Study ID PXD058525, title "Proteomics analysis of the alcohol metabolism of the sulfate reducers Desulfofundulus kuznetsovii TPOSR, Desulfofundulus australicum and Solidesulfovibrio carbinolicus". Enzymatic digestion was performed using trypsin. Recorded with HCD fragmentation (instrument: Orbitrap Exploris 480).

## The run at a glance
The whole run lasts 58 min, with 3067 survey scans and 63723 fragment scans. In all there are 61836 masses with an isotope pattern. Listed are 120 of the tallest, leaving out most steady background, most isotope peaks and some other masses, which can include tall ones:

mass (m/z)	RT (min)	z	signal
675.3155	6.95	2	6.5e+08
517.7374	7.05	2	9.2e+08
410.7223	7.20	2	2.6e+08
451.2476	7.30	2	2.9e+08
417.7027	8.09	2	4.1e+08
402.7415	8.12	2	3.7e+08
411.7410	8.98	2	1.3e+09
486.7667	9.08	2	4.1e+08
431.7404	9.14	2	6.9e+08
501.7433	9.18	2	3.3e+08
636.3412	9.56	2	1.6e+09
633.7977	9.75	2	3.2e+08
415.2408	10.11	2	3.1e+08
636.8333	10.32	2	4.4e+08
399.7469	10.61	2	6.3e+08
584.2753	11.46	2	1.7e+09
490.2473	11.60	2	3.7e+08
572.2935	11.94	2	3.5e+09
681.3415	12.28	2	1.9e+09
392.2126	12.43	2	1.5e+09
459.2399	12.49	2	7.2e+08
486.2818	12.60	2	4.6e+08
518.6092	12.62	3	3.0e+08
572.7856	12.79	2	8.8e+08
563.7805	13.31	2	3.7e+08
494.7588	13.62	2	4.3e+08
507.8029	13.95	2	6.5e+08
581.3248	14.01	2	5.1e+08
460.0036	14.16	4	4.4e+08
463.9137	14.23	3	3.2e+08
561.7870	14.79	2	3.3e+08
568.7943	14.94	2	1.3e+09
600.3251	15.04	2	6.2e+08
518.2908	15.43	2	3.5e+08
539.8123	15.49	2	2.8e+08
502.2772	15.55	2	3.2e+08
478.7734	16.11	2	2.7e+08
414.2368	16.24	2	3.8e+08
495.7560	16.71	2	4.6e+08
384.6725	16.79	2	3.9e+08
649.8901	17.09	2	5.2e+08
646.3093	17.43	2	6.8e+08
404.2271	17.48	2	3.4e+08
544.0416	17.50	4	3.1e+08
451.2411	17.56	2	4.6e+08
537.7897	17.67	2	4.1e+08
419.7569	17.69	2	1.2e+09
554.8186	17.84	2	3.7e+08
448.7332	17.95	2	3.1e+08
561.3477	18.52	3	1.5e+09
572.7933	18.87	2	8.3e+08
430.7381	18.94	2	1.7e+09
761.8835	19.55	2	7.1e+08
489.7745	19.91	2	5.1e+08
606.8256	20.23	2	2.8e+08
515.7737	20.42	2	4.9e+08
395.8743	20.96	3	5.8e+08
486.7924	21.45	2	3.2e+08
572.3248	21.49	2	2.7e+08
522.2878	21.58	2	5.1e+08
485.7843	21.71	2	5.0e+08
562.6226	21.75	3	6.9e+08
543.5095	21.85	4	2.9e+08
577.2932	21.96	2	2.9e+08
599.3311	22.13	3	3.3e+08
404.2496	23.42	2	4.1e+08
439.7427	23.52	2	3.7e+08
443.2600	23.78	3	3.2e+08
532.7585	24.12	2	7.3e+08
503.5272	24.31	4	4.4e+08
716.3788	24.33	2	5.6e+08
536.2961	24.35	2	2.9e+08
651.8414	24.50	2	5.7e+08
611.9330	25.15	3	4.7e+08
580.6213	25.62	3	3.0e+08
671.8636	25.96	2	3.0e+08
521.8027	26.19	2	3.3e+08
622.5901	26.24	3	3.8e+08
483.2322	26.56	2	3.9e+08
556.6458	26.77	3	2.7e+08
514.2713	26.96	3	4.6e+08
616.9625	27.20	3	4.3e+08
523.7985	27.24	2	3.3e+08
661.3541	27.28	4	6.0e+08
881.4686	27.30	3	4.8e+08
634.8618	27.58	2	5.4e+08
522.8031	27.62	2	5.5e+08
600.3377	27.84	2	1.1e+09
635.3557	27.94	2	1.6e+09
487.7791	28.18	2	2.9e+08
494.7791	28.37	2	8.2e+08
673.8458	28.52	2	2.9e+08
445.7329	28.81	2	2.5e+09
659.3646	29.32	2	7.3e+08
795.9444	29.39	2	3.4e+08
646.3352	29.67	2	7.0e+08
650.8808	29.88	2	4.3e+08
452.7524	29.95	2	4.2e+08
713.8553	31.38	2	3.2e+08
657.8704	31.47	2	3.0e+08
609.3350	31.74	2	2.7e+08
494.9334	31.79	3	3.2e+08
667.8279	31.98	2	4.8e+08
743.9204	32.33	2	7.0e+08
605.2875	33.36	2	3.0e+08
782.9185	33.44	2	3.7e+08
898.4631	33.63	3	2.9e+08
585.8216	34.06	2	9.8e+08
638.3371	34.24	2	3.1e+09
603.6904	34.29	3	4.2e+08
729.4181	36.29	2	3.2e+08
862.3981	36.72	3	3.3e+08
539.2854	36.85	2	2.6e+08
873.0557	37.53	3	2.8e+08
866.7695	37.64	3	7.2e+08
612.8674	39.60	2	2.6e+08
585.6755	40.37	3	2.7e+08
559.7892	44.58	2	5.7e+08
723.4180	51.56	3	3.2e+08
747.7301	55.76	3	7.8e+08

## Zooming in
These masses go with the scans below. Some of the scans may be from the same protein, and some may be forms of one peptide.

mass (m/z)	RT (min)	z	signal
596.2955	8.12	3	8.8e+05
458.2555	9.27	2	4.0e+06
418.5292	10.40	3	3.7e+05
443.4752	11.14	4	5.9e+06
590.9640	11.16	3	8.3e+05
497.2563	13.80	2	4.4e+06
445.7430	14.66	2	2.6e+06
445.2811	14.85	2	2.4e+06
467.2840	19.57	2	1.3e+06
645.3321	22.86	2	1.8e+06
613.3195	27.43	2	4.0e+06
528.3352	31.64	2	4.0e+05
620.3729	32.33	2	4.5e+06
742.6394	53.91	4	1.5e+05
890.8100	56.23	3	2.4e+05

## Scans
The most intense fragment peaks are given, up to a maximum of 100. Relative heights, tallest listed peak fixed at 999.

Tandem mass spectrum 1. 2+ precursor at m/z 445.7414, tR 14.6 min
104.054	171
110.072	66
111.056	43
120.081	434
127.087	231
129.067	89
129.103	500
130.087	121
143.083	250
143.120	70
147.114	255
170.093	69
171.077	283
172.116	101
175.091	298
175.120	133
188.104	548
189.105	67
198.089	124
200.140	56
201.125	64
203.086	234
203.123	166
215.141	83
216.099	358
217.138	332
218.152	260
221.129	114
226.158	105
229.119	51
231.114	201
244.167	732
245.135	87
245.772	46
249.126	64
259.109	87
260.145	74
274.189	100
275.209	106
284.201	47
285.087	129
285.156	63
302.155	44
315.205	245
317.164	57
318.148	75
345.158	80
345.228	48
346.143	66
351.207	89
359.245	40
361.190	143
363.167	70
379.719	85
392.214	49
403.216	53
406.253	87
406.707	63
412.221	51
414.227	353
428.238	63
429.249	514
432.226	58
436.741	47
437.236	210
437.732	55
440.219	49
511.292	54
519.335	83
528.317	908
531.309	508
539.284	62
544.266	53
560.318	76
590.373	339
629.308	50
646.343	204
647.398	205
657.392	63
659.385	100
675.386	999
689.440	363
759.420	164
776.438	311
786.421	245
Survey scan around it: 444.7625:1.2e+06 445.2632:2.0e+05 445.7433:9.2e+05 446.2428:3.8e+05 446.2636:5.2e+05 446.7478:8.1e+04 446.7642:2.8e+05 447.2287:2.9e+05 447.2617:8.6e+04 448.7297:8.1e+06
Rank 1: NTFVNAPK
Match confidence: high, 99%
Marked peaks:
imm. F: 120.081
y1-H2O: 129.103
y1-NH3: 130.087
y1: 147.114
a2: 188.104
b2-H2O: 198.089
b2: 216.099
int TF-CO: 221.129
y2-H2O: 226.158
int TF-H2O: 231.114
y2: 244.167
int TF: 249.126
int VNA: 285.156
y3: 315.205
b3-H2O: 345.158
b3-NH3: 346.143
int FVN: 361.190
b3: 363.167
y7-H2O^2: 379.719
y4-NH3: 412.221
y4: 429.249
int FVNA: 432.226
parent-H2O^2: 436.741
y5-NH3: 511.292
y5: 528.317
b6-H2O: 629.308
y6: 675.386
y7: 776.438

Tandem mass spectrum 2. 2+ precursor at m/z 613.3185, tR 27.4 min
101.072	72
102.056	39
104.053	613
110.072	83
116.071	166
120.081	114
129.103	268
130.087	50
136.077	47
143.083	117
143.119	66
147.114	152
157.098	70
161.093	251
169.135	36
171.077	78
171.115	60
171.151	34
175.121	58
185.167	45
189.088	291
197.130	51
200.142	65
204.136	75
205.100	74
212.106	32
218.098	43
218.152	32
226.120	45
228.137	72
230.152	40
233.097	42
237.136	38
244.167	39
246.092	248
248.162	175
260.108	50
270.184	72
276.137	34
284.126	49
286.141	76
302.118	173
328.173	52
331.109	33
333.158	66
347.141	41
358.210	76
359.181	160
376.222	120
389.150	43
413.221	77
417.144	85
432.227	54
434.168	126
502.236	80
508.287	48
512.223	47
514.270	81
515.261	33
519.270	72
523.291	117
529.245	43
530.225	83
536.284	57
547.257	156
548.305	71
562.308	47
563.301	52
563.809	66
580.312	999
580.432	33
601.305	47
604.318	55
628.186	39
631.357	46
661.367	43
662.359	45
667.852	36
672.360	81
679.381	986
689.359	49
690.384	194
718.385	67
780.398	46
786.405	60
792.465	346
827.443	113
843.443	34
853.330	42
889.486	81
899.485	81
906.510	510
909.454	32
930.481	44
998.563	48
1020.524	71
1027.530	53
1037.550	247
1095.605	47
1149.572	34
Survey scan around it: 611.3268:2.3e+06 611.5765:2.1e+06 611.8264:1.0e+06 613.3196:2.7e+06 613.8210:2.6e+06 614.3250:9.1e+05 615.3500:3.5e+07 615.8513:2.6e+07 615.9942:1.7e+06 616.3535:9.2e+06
Rank 1: STMNLVGFQTK
Match confidence: high, 99%
Marked peaks:
imm. Q: 101.072
imm. M: 104.053
imm. F: 120.081
y1-H2O: 129.103
y1-NH3: 130.087
y1: 147.114
int VG: 157.098
a2: 161.093
b2-H2O: 171.077
b2: 189.088
int NL-CO: 200.142
int GF: 205.100
int MN-CO: 218.098
int NL: 228.137
y2-H2O: 230.152
int TM: 233.097
int MN: 246.092
y2: 248.162
int LVG: 270.184
int FQ: 276.137
b3-H2O: 302.118
int GFQ: 333.158
int TMN: 347.141
y3-H2O: 358.210
y3: 376.222
b4-NH3: 417.144
int VGFQ: 432.227
b4: 434.168
y4: 523.291
b5-H2O: 529.245
b5: 547.257
y5: 580.312
parent-H2O^2: 604.318
y6-H2O: 661.367
y6-NH3: 662.359
y6: 679.381
y7: 792.465
y8-NH3: 889.486
y8: 906.510
y9-NH3: 1020.524
y9: 1037.550

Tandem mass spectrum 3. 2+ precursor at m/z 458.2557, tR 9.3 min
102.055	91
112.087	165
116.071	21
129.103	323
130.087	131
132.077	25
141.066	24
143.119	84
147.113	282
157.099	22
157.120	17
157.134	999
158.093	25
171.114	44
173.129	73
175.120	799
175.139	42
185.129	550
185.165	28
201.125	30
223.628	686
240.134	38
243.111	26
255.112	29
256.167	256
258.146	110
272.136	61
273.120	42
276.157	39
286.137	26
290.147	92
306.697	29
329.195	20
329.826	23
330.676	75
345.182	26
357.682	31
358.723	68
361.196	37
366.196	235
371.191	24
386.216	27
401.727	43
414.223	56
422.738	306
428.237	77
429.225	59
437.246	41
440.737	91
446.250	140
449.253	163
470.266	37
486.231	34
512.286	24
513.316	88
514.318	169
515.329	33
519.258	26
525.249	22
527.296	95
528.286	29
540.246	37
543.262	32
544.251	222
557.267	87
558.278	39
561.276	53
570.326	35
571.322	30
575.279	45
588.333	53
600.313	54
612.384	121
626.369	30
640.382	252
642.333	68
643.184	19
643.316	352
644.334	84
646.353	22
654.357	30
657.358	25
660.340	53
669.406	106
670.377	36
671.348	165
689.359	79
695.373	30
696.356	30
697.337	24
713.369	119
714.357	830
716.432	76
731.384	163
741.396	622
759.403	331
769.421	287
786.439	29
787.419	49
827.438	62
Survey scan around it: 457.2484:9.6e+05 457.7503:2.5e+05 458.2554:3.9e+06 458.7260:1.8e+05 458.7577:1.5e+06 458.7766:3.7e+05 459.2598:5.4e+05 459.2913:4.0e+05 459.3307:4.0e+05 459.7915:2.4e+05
Rank 1: ALAVDRDR
Match confidence: high, 99%
Marked peaks:
imm. R-NH3: 112.087
int AV-CO: 143.119
a2: 157.134
y1-NH3: 158.093
int AV: 171.114
y1: 175.120
b2: 185.129
b3: 256.167
y2-H2O: 272.136
y2-NH3: 273.120
y2: 290.147
y5^2: 330.676
y6-NH3^2: 357.682
y6^2: 366.196
y7-NH3^2: 414.223
y7^2: 422.738
y3-H2O: 428.237
y3-NH3: 429.225
y3: 446.250
parent-H2O^2: 449.253
b5: 470.266
int VDRD: 486.231
y4-H2O: 543.262
y4-NH3: 544.251
y4: 561.276
b6: 626.369
y5-H2O: 642.333
y5-NH3: 643.316
y5: 660.340
y6-H2O: 713.369
y6-NH3: 714.357
y6: 731.384
b7: 741.396
y7-NH3: 827.438

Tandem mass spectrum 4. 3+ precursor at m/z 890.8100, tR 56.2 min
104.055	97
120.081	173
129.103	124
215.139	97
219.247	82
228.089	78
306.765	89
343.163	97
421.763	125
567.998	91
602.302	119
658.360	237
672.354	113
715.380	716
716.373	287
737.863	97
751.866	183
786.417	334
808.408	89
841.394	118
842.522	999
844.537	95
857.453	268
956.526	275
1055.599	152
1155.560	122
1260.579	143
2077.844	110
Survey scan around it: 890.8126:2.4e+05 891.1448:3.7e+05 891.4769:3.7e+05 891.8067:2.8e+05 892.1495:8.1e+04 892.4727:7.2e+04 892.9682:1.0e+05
Rank 1: EIMGLSDPALAGFEAIVVAAGPLASDR
Match confidence: fairly high, 90%
Marked peaks:
imm. M: 104.055
imm. F: 120.081
a2: 215.139
y6: 658.360
y7: 715.380
y8: 786.417
y9: 857.453
y10: 956.526
y11: 1055.599

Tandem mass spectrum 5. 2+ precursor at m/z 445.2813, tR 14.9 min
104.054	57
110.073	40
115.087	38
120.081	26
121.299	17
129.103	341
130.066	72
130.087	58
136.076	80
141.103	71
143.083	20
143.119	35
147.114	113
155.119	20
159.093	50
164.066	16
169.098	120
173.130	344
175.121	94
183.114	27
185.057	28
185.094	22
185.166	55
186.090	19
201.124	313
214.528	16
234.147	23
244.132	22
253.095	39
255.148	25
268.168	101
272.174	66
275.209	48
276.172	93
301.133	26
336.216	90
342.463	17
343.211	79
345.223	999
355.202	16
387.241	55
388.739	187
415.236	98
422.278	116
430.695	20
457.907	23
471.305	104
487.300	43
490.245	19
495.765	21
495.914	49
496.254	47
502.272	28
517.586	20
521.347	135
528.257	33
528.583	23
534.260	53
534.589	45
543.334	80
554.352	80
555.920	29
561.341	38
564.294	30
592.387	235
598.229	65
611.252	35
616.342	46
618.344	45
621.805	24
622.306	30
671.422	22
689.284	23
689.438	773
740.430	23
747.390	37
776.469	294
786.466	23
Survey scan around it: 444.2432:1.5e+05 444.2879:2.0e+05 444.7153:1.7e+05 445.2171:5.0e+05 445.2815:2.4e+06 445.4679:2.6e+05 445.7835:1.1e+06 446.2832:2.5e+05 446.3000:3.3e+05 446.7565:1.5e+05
Rank 1: ISPAVFKK
Match confidence: high, 99%
Marked peaks:
imm. F: 120.081
y1-H2O: 129.103
y1-NH3: 130.087
int PA-CO: 141.103
y1: 147.114
int PA: 169.098
a2: 173.130
b2-H2O: 183.114
int SP: 185.094
b2: 201.124
int PAV: 268.168
y2: 275.209
int FK: 276.172
y6^2: 345.223
int SPAV: 355.202
y7^2: 388.739
int PAVF: 415.236
y3: 422.278
y4: 521.347
int PAVFK: 543.334
y5: 592.387
y6: 689.438
y7: 776.469

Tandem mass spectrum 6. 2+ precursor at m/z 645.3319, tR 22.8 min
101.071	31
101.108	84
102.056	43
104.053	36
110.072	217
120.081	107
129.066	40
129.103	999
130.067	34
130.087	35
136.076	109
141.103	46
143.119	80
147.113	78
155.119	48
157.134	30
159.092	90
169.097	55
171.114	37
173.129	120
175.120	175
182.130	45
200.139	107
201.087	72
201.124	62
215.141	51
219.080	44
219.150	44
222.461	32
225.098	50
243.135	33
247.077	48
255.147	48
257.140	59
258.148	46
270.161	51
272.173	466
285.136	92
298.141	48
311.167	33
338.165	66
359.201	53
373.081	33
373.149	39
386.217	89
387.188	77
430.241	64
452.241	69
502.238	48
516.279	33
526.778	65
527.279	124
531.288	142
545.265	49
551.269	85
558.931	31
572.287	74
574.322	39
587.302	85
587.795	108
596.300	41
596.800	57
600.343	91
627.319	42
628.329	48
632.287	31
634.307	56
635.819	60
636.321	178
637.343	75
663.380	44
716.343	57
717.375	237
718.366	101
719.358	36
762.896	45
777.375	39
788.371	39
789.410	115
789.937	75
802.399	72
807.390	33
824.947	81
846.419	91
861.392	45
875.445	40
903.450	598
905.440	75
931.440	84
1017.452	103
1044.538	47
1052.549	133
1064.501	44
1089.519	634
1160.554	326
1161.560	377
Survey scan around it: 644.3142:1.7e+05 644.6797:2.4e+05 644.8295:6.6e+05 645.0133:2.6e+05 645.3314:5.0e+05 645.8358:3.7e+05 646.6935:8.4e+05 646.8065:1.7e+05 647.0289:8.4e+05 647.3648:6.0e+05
Rank 1: KAWGEWTASRP with an M+1 precursor
Match confidence: high, 99%
Marked peaks:
a1: 101.108
imm. E: 102.056
imm. W: 159.092
b2-H2O: 182.130
b2: 200.139
y2-NH3: 255.147
y5-H2O^2: 257.140
y2: 272.173
y3: 359.201
b3: 386.217
y4: 430.241
y5: 531.288
y9^2: 545.265
b5: 572.287
b10^2: 587.302
parent-H2O^2: 635.819
parent-NH3^2: 636.321
y6: 717.375
y7: 846.419
y8: 903.450
y9: 1089.519
y10: 1160.554
y10 13C: 1161.560

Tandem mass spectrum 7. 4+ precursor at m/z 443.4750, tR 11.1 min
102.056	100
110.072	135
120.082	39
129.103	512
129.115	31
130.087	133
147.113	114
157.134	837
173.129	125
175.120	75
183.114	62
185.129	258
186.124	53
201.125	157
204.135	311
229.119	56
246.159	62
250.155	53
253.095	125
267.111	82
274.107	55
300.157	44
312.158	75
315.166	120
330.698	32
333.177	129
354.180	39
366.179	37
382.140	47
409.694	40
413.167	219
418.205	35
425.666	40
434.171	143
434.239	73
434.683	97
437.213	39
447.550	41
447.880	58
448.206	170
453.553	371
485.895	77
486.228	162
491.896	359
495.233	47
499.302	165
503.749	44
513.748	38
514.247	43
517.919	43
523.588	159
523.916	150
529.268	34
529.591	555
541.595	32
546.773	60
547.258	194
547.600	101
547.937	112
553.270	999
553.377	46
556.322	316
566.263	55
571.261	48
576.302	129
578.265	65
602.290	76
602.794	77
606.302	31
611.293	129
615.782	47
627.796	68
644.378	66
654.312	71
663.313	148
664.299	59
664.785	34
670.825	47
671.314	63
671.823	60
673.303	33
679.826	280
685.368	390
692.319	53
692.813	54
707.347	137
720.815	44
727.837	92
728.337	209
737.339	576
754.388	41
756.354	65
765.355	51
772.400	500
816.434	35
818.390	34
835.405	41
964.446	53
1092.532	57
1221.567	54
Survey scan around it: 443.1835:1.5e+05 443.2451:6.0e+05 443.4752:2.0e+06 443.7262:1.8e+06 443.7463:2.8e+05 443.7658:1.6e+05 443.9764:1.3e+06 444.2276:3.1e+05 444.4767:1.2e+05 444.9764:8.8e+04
Rank 1: LAIDHEKEQMKDEGK
Match confidence: high, 99%
Marked peaks:
imm. E: 102.056
imm. H: 110.072
y1-H2O: 129.103
y1-NH3: 130.087
y1: 147.113
a2: 157.134
b2: 185.129
y2-H2O: 186.124
int ID-CO: 201.125
y2: 204.135
int ID: 229.119
int DH: 253.095
int HE: 267.111
int AID: 300.157
y3-H2O: 315.166
y3: 333.177
y6^2: 354.180
int IDH: 366.179
int DHE: 382.140
y7-NH3^2: 409.694
y7^2: 418.205
y4: 448.206
y11^3: 453.553
y12^3: 491.896
y13^3: 529.591
y9^2: 546.773
y14^3: 553.270
y5: 576.302
y10-H2O^2: 602.290
y10-H2O^2 13C: 602.794
y10^2: 611.293
y11-H2O^2: 670.825
y11-NH3^2: 671.314
y11^2: 679.826
y6: 707.347
y12-H2O^2: 728.337
y12^2: 737.339
y7: 835.405
y8: 964.446
y9: 1092.532

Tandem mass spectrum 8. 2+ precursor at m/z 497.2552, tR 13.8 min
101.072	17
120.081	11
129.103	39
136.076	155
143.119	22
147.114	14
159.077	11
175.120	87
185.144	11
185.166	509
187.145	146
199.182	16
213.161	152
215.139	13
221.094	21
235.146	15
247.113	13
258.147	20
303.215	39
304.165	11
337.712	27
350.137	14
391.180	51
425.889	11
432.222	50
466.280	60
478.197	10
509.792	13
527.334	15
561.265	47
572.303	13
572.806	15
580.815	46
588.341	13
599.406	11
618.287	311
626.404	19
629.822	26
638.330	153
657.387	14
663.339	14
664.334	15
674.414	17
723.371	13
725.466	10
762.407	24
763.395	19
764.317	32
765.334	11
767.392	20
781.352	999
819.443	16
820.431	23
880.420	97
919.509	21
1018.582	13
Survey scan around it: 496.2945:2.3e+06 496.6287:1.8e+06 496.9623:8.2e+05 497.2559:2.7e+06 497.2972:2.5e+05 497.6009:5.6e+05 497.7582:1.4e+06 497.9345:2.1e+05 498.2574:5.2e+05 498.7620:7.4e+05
Rank 1: LVYGEQER
Match confidence: high, 99%
Marked peaks:
imm. Q: 101.072
imm. Y: 136.076
y1: 175.120
a2: 185.166
b2: 213.161
int YG: 221.094
y2: 304.165
int YGE: 350.137
y6^2: 391.180
y3: 432.222
int YGEQ: 478.197
y4: 561.265
y5: 618.287
y6: 781.352
y7: 880.420
Probable second peptide in the scan: RVLTGVVVSDKADK (3+, m/z 496.29): y1 147.114, b5 527.334, b6 626.404, y6 663.339, b7 725.466, y7 762.407

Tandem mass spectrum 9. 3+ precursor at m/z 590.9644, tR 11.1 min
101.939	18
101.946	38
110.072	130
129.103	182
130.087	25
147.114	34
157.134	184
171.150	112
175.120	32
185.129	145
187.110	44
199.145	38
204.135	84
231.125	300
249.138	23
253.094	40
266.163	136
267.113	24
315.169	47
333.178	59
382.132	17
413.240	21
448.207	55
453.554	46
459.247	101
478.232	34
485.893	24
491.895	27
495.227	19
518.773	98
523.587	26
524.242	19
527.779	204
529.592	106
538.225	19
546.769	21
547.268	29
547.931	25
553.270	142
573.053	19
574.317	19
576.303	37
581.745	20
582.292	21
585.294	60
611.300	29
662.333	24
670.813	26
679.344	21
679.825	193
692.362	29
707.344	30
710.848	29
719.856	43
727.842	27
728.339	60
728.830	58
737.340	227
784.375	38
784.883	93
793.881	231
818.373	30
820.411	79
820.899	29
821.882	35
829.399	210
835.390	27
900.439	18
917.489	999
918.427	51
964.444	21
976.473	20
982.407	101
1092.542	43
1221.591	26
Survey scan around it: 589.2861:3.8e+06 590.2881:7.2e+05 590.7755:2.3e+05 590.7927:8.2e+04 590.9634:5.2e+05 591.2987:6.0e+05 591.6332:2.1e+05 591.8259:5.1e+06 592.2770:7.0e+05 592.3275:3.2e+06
The same neutral mass as scan 7, in a different charge state and at about the same time. Shared peaks include that scan's y9, y9^2, y10^2, y11^2, y12^2, y12^3, y13^3 and y14^3.
Rank 1: LAIDHEKEQMKDEGK
Match confidence: high, 99%
Marked peaks:
imm. H: 110.072
y1-H2O: 129.103
y1-NH3: 130.087
y1: 147.114
a2: 157.134
b2: 185.129
y2-NH3: 187.110
y2: 204.135
int DH: 253.094
y3-H2O: 315.169
y3: 333.178
b4: 413.240
y4: 448.207
y12^3: 491.895
y13^3: 529.592
y9^2: 546.769
y14^3: 553.270
y5: 576.303
parent-NH3^3: 585.294
y10^2: 611.300
y11-H2O^2: 670.813
b6: 679.344
y11^2: 679.825
y6: 707.344
b12-H2O^2: 710.848
b12^2: 719.856
y12-H2O^2: 728.339
y12-NH3^2: 728.830
y12^2: 737.340
b13^2: 784.375
y13-H2O^2: 784.883
y13^2: 793.881
y7-NH3: 818.373
y14^2: 829.399
y8: 964.444
y9: 1092.542
y10: 1221.591

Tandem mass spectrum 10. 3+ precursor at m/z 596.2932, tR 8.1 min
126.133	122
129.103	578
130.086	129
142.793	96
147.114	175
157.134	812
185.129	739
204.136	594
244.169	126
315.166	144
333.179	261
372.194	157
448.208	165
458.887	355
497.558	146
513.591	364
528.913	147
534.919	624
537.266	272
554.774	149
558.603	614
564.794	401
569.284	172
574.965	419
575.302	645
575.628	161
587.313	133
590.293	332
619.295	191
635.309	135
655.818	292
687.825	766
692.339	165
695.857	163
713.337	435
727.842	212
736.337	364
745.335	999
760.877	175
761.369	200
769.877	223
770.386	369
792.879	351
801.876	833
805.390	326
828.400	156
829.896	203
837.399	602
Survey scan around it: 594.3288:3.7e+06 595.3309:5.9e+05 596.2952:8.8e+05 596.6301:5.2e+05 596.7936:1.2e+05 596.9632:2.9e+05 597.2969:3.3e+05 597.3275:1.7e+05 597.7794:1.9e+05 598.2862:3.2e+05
Relative to scan 9, this peptide measures about 15.99 Da heavier. Shared peaks include scan 9's b2, y1, y2, y3 and y4. Moved by the same mass, divided by the ion's charge: that scan's y9^2 to 554.774, y10^2 to 619.295, y11^2 to 687.825, y12^2 to 745.335, y13^2 to 801.876.
Rank 1: LAIDHEKEQM[Oxidation]KDEGK
Match confidence: high, 99%
Marked peaks:
y1-H2O: 129.103
y1-NH3: 130.086
y1: 147.114
a2: 157.134
b2: 185.129
y2: 204.136
y3-H2O: 315.166
y3: 333.179
y4: 448.208
y9^2: 554.774
y14^3: 558.603
parent-CH4SO^3: 574.965
parent-CH4SO^3 13C: 575.302
parent-H2O^3: 590.293
y10^2: 619.295
y11^2: 687.825
y12-CH4SO^2: 713.337
y12-H2O^2: 736.337
y12^2: 745.335
y13-CH4SO^2: 769.877
y13-CH4SO^2 13C: 770.386
y13-H2O^2: 792.879
y13^2: 801.876
y14-H2O^2: 828.400
y14^2: 837.399

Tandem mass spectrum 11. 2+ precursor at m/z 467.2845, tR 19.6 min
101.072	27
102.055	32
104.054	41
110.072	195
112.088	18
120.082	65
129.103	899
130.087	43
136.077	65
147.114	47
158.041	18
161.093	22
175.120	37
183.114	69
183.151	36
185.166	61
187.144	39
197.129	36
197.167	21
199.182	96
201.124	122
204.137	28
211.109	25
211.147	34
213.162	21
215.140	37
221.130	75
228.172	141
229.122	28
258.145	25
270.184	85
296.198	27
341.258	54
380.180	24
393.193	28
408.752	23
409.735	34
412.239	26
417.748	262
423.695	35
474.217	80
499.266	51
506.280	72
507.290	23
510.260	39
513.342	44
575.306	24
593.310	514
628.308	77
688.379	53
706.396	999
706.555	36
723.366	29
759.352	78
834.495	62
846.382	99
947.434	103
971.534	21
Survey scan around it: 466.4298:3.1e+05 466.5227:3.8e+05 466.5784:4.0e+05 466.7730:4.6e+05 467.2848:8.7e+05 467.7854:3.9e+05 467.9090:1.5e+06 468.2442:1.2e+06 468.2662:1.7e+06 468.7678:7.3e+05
Rank 1: VKLSLMSR
Match confidence: high, 99%
Marked peaks:
imm. M: 104.054
imm. R-NH3: 112.088
y1: 175.120
int LS-H2O: 183.114
int LS: 201.124
b2-NH3: 211.147
b2: 228.172
b3: 341.258
y3: 393.193
y7^2: 417.748
y4: 506.280
y5-H2O: 575.306
y5: 593.310
y6-H2O: 688.379
y6: 706.396
y7: 834.495

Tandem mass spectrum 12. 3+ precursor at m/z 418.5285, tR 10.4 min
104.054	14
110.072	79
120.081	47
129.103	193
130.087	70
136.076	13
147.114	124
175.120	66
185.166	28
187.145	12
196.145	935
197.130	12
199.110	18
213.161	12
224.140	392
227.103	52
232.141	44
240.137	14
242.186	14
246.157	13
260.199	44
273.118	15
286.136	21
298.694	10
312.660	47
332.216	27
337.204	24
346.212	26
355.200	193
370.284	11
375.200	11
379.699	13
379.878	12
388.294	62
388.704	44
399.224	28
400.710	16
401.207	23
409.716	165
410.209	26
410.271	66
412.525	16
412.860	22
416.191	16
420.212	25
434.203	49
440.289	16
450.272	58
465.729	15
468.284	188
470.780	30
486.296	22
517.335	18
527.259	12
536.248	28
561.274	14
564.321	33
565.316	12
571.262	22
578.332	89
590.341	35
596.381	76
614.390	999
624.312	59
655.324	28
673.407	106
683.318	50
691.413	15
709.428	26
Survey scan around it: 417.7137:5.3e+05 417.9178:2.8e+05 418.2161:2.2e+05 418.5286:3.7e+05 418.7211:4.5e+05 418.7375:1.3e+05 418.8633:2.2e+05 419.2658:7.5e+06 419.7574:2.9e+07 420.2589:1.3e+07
Rank 1: RSEYFHSDGR
Match confidence: fairly high, 90%
Marked peaks:
imm. H: 110.072
imm. F: 120.081
imm. Y: 136.076
y1: 175.120
y2: 232.141
y5^2: 286.136
parent-H2O^3: 412.525
parent-H2O^3 13C: 412.860
y4-H2O: 416.191
y4: 434.203
b4: 536.248
y5: 571.262
a5: 655.324
b5: 683.318

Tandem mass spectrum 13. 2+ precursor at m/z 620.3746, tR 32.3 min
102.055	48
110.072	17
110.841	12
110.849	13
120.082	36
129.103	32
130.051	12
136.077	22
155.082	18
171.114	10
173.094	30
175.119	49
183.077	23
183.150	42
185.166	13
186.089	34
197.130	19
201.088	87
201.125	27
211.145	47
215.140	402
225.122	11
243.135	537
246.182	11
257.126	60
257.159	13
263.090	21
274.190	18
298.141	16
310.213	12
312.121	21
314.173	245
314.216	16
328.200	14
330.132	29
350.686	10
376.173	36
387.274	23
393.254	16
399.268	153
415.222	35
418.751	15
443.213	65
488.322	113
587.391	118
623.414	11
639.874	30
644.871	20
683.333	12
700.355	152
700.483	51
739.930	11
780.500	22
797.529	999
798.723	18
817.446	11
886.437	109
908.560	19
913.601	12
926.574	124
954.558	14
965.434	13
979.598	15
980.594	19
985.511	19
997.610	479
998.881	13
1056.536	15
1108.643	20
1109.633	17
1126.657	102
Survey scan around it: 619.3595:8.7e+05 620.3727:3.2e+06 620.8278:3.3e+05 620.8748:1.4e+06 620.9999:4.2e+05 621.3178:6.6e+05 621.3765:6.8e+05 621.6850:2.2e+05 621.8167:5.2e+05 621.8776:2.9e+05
Rank 1: IEAEPLVTLVR
Match confidence: high, 99%
Marked peaks:
imm. E: 102.055
int EA-CO: 173.094
y1: 175.119
int EA-H2O: 183.077
int PL-CO: 183.150
int EA: 201.088
int VT: 201.125
int PL: 211.145
a2: 215.140
b2-H2O: 225.122
b2: 243.135
y2-NH3: 257.159
y2: 274.190
int AEP: 298.141
int PLV: 310.213
int EAE-H2O: 312.121
b3: 314.173
int EAE: 330.132
y3: 387.274
y7^2: 399.268
a4: 415.222
b4: 443.213
y4: 488.322
y5: 587.391
int PLVTLV: 623.414
y7-NH3: 780.500
y7: 797.529
y8-H2O: 908.560
y8: 926.574
y9-H2O: 979.598
y9: 997.610
y10-H2O: 1108.643
y10-NH3: 1109.633
y10: 1126.657
Probable second peptide in the scan: ANAVWPWGQGR (2+, m/z 621.32): b2 186.089, b3 257.126, y6 700.355, y7 886.437, y8 985.511

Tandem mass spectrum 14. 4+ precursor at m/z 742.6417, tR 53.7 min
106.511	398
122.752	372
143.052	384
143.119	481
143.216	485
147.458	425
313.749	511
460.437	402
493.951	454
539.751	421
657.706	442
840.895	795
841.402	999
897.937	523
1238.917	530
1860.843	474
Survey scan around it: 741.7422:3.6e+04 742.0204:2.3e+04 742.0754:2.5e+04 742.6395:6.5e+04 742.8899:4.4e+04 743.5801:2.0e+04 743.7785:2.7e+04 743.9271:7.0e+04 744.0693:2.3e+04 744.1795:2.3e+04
Rank 1: unassigned

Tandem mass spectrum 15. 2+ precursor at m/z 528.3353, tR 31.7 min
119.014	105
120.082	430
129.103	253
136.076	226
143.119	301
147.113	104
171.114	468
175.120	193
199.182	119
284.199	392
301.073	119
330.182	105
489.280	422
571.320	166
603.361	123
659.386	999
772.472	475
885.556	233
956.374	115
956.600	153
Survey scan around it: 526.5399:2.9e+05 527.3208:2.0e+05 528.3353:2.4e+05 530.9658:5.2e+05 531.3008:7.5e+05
Rank 1: VALLGLGTVGR
Match confidence: high, 99%
Marked peaks:
a2: 143.119
b2: 171.114
y1: 175.120
b3: 284.199
y5: 489.280
y7: 659.386
y8: 772.472
y9: 885.556
y10: 956.600

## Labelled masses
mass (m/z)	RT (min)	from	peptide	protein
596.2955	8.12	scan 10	LAIDHEKEQM[Oxidation]KDEGK	Recombination-associated protein RdgC (A0A4P6HRP3)
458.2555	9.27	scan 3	ALAVDRDR	trmFO
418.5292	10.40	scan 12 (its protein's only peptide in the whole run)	RSEYFHSDGR	Molybdopterin oxidoreductase (A0A4P6HNF2) (rests on one peptide)
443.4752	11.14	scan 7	LAIDHEKEQMKDEGK	Recombination-associated protein RdgC (A0A4P6HRP3)
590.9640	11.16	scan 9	LAIDHEKEQMKDEGK	Recombination-associated protein RdgC (A0A4P6HRP3)
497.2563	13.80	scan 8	LVYGEQER	trmFO
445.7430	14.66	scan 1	NTFVNAPK	trmFO
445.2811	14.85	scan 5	ISPAVFKK	Recombination-associated protein RdgC (A0A4P6HRP3)
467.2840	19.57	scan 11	VKLSLMSR	Recombination-associated protein RdgC (A0A4P6HRP3)
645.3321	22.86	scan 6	KAWGEWTASRP with an M+1 precursor	trmFO
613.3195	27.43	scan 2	STMNLVGFQTK	trmFO
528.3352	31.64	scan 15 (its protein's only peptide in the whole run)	VALLGLGTVGR	Homoserine dehydrogenase (A0A1M4VVJ6) (rests on one peptide)
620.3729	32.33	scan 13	IEAEPLVTLVR	trmFO
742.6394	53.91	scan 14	unknown	-
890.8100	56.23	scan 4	EIMGLSDPALAGFEAIVVAAGPLASDR	trmFO

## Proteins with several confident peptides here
- Scans 1, 2, 3, 4, 6, 8 and 13: 7 peptides of Methylenetetrahydrofolate--tRNA-(uracil-5-)-methyltransferase TrmFO (trmFO, A0A4P6HJ63, Solidesulfovibrio carbinolicus). These scans cover residues 91-98, 107-117, 119-145, 276-294, 316-323 and 428-438 of its 438 residues.
- Scans 5, 7, 9, 10 and 11: 3 peptides of Recombination-associated protein RdgC (C3Y92_15500, A0A4P6HRP3, Solidesulfovibrio carbinolicus). These scans cover residues 83-90, 94-108 and 123-130 of its 205 residues.